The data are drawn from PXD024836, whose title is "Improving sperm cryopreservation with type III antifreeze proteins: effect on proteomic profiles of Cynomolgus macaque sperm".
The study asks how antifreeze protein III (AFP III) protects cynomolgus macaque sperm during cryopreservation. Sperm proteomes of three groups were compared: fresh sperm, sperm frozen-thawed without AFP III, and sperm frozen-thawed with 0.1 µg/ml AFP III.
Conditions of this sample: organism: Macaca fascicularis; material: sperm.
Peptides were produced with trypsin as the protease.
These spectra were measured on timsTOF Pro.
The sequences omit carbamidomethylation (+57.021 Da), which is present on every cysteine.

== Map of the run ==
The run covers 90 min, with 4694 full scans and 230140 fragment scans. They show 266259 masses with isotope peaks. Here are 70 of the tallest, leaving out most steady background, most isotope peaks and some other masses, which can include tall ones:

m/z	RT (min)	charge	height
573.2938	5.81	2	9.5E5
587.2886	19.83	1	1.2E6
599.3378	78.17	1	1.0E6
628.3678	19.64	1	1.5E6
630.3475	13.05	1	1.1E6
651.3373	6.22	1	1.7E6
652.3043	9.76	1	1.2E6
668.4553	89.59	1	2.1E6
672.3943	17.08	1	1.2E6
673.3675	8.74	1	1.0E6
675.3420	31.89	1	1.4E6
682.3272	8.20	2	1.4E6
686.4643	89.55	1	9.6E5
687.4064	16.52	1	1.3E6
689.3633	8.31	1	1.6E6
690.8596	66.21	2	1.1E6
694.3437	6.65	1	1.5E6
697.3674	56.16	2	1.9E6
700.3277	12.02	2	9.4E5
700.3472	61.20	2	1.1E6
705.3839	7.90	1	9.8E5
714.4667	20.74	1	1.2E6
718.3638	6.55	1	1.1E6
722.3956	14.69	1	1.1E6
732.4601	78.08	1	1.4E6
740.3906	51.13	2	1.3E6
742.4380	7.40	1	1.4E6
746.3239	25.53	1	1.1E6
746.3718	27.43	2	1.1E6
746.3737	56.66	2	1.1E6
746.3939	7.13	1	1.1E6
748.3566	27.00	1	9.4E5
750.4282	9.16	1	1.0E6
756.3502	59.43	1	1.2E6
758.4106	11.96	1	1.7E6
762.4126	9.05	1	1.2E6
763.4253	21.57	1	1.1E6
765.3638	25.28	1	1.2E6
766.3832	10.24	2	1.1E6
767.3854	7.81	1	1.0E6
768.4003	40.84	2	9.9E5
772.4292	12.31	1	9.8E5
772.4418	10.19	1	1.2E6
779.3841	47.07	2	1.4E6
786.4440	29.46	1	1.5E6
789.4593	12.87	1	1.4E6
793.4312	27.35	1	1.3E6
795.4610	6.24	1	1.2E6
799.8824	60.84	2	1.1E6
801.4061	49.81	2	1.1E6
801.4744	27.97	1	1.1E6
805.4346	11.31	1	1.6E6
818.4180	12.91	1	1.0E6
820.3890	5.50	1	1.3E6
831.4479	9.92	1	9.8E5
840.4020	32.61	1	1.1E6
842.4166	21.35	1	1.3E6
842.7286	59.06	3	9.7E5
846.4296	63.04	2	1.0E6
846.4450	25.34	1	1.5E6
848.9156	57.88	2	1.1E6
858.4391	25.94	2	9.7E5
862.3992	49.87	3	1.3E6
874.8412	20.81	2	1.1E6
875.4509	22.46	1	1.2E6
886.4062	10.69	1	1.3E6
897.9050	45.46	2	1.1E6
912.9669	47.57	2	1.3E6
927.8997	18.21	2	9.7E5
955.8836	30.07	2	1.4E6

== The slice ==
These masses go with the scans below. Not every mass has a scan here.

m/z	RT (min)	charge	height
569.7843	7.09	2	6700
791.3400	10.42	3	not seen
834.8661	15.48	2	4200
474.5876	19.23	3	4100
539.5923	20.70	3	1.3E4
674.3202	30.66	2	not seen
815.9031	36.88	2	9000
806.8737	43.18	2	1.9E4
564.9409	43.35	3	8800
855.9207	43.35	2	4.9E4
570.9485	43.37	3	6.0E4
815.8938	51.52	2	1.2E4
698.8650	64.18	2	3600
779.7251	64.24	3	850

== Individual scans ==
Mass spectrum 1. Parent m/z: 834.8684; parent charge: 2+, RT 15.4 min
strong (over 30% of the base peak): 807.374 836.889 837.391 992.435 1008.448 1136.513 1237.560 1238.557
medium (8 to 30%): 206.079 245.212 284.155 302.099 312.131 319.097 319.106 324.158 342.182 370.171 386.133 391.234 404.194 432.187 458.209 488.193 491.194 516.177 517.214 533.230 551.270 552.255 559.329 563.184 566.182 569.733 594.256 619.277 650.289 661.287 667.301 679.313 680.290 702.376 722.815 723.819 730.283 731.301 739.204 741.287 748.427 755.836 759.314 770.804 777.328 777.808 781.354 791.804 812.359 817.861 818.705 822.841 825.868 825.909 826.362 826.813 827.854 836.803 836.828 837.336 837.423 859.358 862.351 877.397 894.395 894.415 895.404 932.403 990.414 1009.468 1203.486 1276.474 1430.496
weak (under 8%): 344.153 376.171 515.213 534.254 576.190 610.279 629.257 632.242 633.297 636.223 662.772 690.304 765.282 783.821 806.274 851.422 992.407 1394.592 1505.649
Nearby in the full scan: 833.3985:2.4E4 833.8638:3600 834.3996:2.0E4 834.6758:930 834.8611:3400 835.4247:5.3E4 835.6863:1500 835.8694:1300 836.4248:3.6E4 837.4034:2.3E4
Annotated peaks: 319.106 -> b3, 344.153 -> int(TQN), 391.234 -> y3, 404.194 -> a4, 432.187 -> b4, 515.213 -> b5-H2O, 533.230 -> b5, 551.270 -> y4, 610.279 -> y10-H2O(2+), 619.277 -> y10(2+), 633.297 -> a6, 661.287 -> b6, 667.301 -> y11-NH3(2+), 679.313 -> y5, 755.836 -> y12(2+), 807.374 -> y6, 825.868 -> precursor-H2O(2+), 826.362 -> precursor-NH3(2+), 862.351 -> b8, 877.397 -> y7-NH3, 894.415 -> y7, 990.414 -> b9, 1008.448 -> y8, 1136.513 -> y9, 1237.560 -> y10
Interpretation: GTCITQNSQQCMLK
Chance of being right: 99%

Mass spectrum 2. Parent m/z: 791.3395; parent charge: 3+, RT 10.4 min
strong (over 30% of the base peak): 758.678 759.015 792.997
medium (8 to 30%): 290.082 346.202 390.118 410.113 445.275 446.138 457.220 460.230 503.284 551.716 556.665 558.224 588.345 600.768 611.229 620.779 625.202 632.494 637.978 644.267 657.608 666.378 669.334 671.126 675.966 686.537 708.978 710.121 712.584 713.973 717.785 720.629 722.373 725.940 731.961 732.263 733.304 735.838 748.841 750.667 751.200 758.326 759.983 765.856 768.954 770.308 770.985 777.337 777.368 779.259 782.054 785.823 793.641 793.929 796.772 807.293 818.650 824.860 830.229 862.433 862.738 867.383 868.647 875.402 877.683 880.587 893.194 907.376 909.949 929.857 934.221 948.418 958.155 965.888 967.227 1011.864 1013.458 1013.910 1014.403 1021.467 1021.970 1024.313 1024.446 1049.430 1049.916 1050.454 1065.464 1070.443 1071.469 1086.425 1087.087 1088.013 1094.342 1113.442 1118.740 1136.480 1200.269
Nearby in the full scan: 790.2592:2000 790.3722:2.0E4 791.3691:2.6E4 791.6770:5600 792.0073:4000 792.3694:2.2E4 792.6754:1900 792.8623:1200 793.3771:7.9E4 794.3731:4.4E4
Annotated peaks: 346.202 -> y3, 445.275 -> y4, 748.841 -> y13(2+), 758.678 -> precursor-H3PO4(3+), 759.015 -> precursor-H3PO4(3+) isotope, 875.402 -> y15-NH3(2+), 1013.910 -> b17(2+), 1014.403 -> b17(2+) isotope, 1049.430 -> b18(2+)
Interpretation: TMDEENRPEAVKS[Phospho]CEAVAQK
Chance of being right: 60%

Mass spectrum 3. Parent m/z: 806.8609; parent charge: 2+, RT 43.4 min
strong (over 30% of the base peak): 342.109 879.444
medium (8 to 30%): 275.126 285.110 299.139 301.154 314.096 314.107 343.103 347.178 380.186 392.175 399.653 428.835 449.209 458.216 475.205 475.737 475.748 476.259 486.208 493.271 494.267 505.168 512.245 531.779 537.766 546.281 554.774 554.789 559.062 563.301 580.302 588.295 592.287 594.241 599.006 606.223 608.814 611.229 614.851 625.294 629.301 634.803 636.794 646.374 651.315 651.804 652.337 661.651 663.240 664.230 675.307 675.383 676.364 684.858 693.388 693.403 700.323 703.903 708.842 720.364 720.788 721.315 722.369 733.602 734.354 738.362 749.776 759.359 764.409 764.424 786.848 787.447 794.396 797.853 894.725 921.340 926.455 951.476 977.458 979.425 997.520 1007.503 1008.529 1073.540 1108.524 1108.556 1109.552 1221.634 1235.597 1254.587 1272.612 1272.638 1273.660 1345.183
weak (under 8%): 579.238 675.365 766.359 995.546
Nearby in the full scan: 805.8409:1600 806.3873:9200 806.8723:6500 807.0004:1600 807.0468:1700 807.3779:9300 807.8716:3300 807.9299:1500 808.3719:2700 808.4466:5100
Annotated peaks: 342.109 -> y2, 380.186 -> b3, 475.748 -> b9(2+), 493.271 -> b4, 505.168 -> y3, 554.789 -> b11(2+), 580.302 -> b5, 606.223 -> y4, 663.240 -> y5, 675.383 -> b6-H2O, 693.388 -> b6, 708.842 -> b13-H2O(2+), 764.424 -> b7, 797.853 -> precursor-H2O(2+), 879.444 -> b8, 1007.503 -> b10, 1108.556 -> b11
Interpretation: IHEISLADAGTYYC
Chance of being right: 99%

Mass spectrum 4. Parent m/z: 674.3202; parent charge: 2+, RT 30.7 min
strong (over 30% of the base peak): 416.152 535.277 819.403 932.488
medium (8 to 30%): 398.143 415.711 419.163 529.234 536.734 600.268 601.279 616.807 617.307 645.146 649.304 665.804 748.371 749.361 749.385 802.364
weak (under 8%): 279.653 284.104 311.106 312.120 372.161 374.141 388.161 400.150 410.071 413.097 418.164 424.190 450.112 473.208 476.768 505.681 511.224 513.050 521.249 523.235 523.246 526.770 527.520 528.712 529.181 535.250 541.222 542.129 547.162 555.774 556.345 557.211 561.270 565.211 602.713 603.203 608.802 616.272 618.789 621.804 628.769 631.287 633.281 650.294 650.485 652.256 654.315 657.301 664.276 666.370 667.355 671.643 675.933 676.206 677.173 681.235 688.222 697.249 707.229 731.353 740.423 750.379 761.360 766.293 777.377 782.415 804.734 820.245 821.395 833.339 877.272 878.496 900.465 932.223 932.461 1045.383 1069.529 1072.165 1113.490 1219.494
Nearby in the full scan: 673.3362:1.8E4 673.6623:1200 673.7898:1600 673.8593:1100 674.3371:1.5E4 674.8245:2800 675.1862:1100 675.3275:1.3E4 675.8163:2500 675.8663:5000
Annotated peaks: 388.161 -> a3, 398.143 -> b3-H2O, 416.152 -> b3, 511.224 -> b4-H2O, 521.249 -> y4, 526.770 -> y9-NH3(2+), 529.234 -> b4, 535.277 -> y9(2+), 536.734 -> b9(2+), 600.268 -> b5, 616.807 -> y10(2+), 617.307 -> y10(2+) isotope, 631.287 -> y5-H2O, 649.304 -> y5, 665.804 -> precursor-NH3(2+), 731.353 -> y6-NH3, 748.371 -> y6, 819.403 -> y7, 932.488 -> y8
Interpretation: DYHIAVQNMTR
Chance of being right: 99%

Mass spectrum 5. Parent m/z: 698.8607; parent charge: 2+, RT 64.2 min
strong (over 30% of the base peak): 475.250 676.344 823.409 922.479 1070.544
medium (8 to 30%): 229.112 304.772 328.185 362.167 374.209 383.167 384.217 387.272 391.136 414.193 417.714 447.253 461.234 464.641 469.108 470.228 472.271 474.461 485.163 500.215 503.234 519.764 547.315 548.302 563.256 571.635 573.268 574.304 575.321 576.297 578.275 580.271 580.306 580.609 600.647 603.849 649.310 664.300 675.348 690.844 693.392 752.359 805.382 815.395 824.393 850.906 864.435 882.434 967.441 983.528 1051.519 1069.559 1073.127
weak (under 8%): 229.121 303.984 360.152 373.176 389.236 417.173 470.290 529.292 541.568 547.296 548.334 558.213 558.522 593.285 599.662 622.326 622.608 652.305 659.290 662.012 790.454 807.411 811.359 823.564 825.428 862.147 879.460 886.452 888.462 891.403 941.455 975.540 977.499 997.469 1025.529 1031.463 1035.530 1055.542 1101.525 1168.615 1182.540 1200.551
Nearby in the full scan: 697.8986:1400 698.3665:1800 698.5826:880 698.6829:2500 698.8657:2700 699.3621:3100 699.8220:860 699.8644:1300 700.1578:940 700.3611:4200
Annotated peaks: 229.121 -> b2, 328.185 -> b3, 362.167 -> int(DVF), 389.236 -> y3, 447.253 -> a4, 461.234 -> int(DVFV), 472.271 -> y4-H2O, 475.250 -> b4, 529.292 -> y5-H2O, 547.315 -> y5, 576.297 -> y10-NH3(2+), 676.344 -> y6, 823.409 -> y7, 922.479 -> y8, 1051.519 -> y9-H2O, 1069.559 -> y9, 1168.615 -> y10
Interpretation: LDVFVFEGTELK
Chance of being right: 95%

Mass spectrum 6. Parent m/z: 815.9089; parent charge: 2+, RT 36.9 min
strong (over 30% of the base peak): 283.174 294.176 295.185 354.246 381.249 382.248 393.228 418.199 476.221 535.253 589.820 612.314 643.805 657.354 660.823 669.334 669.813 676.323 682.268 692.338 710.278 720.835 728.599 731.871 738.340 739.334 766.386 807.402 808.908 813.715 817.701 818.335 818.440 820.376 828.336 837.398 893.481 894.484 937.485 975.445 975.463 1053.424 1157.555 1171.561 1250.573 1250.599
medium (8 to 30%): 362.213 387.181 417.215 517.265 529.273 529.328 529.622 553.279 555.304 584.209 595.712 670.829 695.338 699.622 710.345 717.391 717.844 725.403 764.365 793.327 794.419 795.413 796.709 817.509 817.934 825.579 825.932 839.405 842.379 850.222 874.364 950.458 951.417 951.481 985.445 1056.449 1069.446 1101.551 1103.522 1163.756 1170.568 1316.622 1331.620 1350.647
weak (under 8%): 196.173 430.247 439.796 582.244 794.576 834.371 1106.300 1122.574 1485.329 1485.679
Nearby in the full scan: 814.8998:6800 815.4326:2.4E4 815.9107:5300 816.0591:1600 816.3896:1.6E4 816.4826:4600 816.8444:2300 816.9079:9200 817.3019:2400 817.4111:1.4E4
Annotated peaks: 294.176 -> y2, 381.249 -> b4, 657.354 -> b6, 660.823 -> b12-NH3(2+), 669.334 -> b12(2+), 731.871 -> y12(2+), 738.340 -> y6, 794.419 -> b7, 807.402 -> precursor-NH3(2+), 820.376 -> y7-NH3, 837.398 -> y7, 893.481 -> b8, 894.484 -> b8 isotope, 1103.522 -> y9, 1250.573 -> y10, 1331.620 -> y11-H2O
Interpretation: PALVFEHVNNTDFK
Chance of being right: 95%

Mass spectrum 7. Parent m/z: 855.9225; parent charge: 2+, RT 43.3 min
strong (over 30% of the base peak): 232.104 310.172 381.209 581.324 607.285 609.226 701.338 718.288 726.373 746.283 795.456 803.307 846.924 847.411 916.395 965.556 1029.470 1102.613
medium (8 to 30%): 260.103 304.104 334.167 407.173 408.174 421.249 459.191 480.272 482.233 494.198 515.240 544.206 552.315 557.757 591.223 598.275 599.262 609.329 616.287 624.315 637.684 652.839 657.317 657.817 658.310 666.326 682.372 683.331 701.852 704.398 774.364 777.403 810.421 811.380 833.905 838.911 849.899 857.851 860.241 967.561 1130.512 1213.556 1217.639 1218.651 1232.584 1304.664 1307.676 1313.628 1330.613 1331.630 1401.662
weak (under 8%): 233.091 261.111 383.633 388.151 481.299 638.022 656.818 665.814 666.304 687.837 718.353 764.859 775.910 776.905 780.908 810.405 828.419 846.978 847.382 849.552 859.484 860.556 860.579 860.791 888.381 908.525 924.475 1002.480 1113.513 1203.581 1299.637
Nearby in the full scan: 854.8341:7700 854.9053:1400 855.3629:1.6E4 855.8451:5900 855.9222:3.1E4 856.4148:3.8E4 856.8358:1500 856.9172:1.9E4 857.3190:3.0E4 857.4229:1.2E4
Annotated peaks: 260.103 -> b2, 310.172 -> y2, 381.209 -> y3, 407.173 -> b3, 421.249 -> int(HGLL), 480.272 -> y4, 494.198 -> b4, 515.240 -> b9(2+), 581.324 -> y5, 591.223 -> b5-H2O, 607.285 -> b11-H2O(2+), 609.226 -> b5, 609.329 -> y11(2+), 616.287 -> b11(2+), 652.839 -> y12(2+), 656.818 -> b12-H2O(2+), 657.317 -> b12-H2O(2+) isotope, 665.814 -> b12(2+), 682.372 -> y6, 701.338 -> b13(2+), 718.288 -> a6, 726.373 -> y13(2+), 746.283 -> b6, 775.910 -> y14(2+), 795.456 -> y7, 803.307 -> b7, 846.924 -> precursor-H2O(2+), 847.411 -> precursor-NH3(2+), 908.525 -> y8, 916.395 -> b8, 965.556 -> y9, 1029.470 -> b9, 1102.613 -> y10, 1130.512 -> b10, 1213.556 -> b11-H2O, 1217.639 -> y11, 1218.651 -> y11 isotope, 1304.664 -> y12, 1330.613 -> b12, 1401.662 -> b13
Interpretation: CVFSDHGLLTTVAYK
Chance of being right: 99%

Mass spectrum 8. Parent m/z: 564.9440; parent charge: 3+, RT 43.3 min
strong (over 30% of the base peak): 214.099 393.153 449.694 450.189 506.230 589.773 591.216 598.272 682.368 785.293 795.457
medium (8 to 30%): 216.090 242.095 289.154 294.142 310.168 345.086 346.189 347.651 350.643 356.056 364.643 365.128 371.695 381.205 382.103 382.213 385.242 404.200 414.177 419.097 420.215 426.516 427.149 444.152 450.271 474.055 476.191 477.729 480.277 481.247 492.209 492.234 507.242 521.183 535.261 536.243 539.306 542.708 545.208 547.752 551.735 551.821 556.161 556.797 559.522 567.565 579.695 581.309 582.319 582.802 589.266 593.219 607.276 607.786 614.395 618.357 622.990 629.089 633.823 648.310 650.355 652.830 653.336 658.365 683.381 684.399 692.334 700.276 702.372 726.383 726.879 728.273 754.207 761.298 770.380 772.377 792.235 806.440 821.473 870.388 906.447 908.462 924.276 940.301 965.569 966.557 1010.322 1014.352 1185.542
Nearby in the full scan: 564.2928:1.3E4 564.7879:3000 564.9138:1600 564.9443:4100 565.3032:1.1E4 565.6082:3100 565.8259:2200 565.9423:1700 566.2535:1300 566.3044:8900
Annotated peaks: 242.095 -> b2-H2O, 310.168 -> y2, 364.643 -> b6(2+), 381.205 -> y3, 385.242 -> int(GLLT), 393.153 -> b7(2+), 449.694 -> b8(2+), 476.191 -> b4-H2O, 480.277 -> y4, 506.230 -> b9(2+), 547.752 -> b10-H2O(2+), 551.821 -> y10(2+), 591.216 -> b5, 598.272 -> b11-H2O(2+), 607.276 -> b11(2+), 682.368 -> y6, 692.334 -> b13(2+), 700.276 -> a6, 728.273 -> b6, 785.293 -> b7, 795.457 -> y7, 965.569 -> y9
Interpretation: CVFSD[Dehydrated]HGLLTTVAYK
Chance of being right: 25%
Also possible: CVFS[Dehydrated]DHGLLTTVAYK (prob. 20%)
The site of the modification is ambiguous.

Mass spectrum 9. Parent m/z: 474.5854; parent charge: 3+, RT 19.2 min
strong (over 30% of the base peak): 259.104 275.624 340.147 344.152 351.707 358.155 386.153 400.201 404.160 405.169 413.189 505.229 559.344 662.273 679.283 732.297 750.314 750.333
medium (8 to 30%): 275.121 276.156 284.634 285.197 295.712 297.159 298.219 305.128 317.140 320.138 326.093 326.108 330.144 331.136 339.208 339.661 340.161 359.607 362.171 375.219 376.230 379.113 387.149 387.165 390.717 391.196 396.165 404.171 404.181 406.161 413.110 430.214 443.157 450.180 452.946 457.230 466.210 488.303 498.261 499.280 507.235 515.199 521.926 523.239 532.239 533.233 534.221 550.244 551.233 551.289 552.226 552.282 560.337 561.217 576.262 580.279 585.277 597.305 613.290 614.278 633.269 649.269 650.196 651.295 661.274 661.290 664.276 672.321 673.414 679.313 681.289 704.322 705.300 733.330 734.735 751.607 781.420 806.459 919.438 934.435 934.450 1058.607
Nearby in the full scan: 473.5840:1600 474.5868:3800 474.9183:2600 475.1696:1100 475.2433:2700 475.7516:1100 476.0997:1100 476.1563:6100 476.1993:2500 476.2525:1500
Annotated peaks: 276.156 -> y2, 340.147 -> b5(2+), 375.219 -> y3, 386.153 -> b3-H2O, 404.171 -> b3, 413.189 -> int(HFQ), 488.303 -> y4, 523.239 -> a4, 533.233 -> b4-H2O, 551.233 -> b4, 559.344 -> y5, 651.295 -> a5, 661.290 -> b5-H2O, 662.273 -> b5-NH3, 679.283 -> b5, 750.333 -> b6, 934.450 -> b8
Interpretation: EHHFQAIALVEK
Chance of being right: 99%

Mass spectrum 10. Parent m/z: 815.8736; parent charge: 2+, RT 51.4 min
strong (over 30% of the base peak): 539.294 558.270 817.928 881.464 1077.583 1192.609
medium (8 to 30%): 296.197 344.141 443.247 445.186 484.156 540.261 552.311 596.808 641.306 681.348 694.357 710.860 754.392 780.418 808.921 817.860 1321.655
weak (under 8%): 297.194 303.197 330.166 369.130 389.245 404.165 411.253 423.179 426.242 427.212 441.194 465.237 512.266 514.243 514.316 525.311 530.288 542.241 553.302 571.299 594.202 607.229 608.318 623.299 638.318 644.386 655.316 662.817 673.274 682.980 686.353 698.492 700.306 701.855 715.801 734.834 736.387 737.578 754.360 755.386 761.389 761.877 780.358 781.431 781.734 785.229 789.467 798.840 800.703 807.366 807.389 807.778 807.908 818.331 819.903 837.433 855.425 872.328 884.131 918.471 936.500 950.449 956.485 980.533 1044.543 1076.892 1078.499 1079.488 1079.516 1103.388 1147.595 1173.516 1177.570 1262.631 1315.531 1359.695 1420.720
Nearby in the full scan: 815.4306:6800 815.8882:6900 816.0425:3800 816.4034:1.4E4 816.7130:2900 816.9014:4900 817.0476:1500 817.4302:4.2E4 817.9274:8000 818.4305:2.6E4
Annotated peaks: 303.197 -> y3, 369.130 -> b3, 484.156 -> b4, 623.299 -> y12-NH3(2+), 644.386 -> y6, 780.358 -> y14(2+), 807.366 -> precursor-NH3(2+), 872.328 -> b8, 1147.595 -> y11, 1262.631 -> y12
Interpretation: AHCDGSMIDDLLGVK
Chance of being right: 90%

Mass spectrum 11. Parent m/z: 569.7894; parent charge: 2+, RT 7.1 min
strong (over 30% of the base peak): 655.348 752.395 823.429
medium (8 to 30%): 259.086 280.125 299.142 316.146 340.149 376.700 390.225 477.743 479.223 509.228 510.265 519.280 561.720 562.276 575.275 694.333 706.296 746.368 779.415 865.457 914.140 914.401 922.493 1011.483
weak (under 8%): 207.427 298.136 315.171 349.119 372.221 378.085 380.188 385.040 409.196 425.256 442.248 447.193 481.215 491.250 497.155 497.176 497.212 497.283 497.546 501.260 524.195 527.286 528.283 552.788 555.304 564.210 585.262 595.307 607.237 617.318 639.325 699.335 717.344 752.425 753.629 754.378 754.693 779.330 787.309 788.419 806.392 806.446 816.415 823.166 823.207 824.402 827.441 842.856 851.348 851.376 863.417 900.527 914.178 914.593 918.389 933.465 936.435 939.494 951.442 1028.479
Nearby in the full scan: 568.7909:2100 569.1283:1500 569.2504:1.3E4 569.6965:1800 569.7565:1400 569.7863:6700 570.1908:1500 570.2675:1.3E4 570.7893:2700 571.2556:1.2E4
Annotated peaks: 298.136 -> b3-H2O, 316.146 -> b3, 376.700 -> y6(2+), 380.188 -> int(EHL), 425.256 -> y3, 655.348 -> y5, 752.395 -> y6, 823.429 -> y7, 851.376 -> b8, 922.493 -> y8
Interpretation: ESVAPTEHLR
Chance of being right: 99%

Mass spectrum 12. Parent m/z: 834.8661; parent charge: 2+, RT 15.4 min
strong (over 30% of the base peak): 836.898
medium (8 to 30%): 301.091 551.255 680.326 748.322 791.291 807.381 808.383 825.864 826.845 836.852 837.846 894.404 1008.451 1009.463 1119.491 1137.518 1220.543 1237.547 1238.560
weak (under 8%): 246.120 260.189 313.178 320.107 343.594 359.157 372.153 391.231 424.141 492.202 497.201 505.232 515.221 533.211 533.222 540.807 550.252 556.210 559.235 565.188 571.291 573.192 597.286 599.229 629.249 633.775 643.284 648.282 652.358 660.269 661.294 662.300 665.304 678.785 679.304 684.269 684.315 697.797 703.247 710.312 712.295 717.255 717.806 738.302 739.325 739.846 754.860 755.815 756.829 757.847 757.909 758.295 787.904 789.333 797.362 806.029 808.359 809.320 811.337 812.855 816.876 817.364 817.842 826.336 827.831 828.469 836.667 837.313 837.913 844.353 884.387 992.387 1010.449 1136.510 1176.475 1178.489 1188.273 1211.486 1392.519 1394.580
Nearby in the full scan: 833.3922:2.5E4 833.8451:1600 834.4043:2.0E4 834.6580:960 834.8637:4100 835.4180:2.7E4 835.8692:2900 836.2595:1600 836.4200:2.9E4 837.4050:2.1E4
The same precursor as scan 1 and at about the same time. Shared peaks include that scan's b6, y3, y6, y7, y8, y9 and y10.
Annotated peaks: 301.091 -> b3-H2O, 391.231 -> y3, 515.221 -> b5-H2O, 551.255 -> y4, 643.284 -> b6-H2O, 661.294 -> b6, 662.300 -> y5-NH3, 758.295 -> b7-NH3, 797.362 -> y13-H2O(2+), 807.381 -> y6, 825.864 -> precursor-H2O(2+), 844.353 -> b8-H2O, 894.404 -> y7, 1008.451 -> y8, 1119.491 -> y9-NH3, 1136.510 -> y9, 1220.543 -> y10-NH3, 1237.547 -> y10, 1238.560 -> y10 isotope, 1392.519 -> b12-NH3
Interpretation: GTCITQNSQQCMLK
Chance of being right: 90%

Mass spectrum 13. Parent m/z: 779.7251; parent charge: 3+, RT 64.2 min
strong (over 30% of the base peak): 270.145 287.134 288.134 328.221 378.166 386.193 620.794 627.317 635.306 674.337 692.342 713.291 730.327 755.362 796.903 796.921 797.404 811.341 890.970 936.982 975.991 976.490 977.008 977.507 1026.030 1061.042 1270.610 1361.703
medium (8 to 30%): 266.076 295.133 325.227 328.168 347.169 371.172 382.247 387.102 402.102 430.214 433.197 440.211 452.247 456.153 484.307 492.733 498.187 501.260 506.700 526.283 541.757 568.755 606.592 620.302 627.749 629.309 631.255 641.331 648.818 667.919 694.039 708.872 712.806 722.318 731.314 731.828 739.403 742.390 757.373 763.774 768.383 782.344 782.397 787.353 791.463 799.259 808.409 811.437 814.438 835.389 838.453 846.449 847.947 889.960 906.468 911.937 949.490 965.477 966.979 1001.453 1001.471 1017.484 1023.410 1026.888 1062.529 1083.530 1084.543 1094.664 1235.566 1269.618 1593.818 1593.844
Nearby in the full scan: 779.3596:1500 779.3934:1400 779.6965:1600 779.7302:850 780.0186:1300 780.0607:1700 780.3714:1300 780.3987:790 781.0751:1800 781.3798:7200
Annotated peaks: 287.134 -> b3, 386.193 -> b4, 635.306 -> y11(2+), 739.403 -> y13-H2O(2+), 755.362 -> y7, 796.921 -> y14(2+), 846.449 -> y15(2+), 889.960 -> y16(2+), 966.979 -> y18-H2O(2+), 975.991 -> y18(2+), 976.490 -> y18(2+) isotope, 1017.484 -> b19(2+), 1061.042 -> y20(2+), 1083.530 -> y10, 1269.618 -> y11, 1270.610 -> y11 isotope
Interpretation: SQAVGDSVPLIWSQLEHADVGK with an M+1 precursor
Chance of being right: 90%

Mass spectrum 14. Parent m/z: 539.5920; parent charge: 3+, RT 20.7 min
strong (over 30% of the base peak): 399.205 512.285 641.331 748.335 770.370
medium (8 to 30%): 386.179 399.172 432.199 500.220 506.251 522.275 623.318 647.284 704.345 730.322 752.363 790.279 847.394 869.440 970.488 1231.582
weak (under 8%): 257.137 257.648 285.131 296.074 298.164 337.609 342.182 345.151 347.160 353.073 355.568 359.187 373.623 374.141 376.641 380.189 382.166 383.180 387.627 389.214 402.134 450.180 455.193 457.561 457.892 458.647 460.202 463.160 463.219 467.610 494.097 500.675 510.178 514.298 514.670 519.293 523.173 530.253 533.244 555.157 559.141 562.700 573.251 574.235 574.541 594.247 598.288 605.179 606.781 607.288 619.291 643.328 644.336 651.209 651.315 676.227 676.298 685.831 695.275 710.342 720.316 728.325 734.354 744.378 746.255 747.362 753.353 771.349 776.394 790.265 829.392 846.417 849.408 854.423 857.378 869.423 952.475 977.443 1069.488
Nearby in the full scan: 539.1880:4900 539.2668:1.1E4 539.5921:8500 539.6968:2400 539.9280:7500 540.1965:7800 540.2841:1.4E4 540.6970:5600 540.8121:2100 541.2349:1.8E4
Annotated peaks: 257.137 -> int(FH-CO), 285.131 -> int(FH), 380.189 -> int(EIH), 386.179 -> b3, 399.172 -> int(HFN), 399.205 -> y3, 432.199 -> int(FHF), 500.220 -> int(HFNT), 512.285 -> y4, 533.244 -> b4, 607.288 -> y10-H2O(2+), 619.291 -> a5, 623.318 -> y5-H2O, 641.331 -> y5, 647.284 -> b5, 730.322 -> b6-H2O, 748.335 -> b6, 752.363 -> y6-H2O, 753.353 -> y6-NH3, 770.370 -> y6, 829.392 -> b7-H2O, 847.394 -> b7, 869.440 -> y7, 952.475 -> y8-H2O, 970.488 -> y8, 1231.582 -> y10
Interpretation: TFHFNTVEEIHSR
Chance of being right: 99%

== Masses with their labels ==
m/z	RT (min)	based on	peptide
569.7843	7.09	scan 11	ESVAPTEHLR
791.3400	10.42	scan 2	TMDEENRPEAVKS[Phospho]CEAVAQK (uncertain)
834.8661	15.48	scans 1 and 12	GTCITQNSQQCMLK
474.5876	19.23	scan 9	EHHFQAIALVEK
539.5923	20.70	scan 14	TFHFNTVEEIHSR
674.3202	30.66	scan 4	DYHIAVQNMTR
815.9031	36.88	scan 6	PALVFEHVNNTDFK
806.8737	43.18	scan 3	IHEISLADAGTYYC
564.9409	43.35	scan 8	CVFSD[Dehydrated]HGLLTTVAYK (only a guess)
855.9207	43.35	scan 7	CVFSDHGLLTTVAYK
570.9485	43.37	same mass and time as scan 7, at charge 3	CVFSDHGLLTTVAYK
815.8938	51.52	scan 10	AHCDGSMIDDLLGVK
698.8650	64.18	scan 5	LDVFVFEGTELK
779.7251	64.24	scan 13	SQAVGDSVPLIWSQLEHADVGK with an M+1 precursor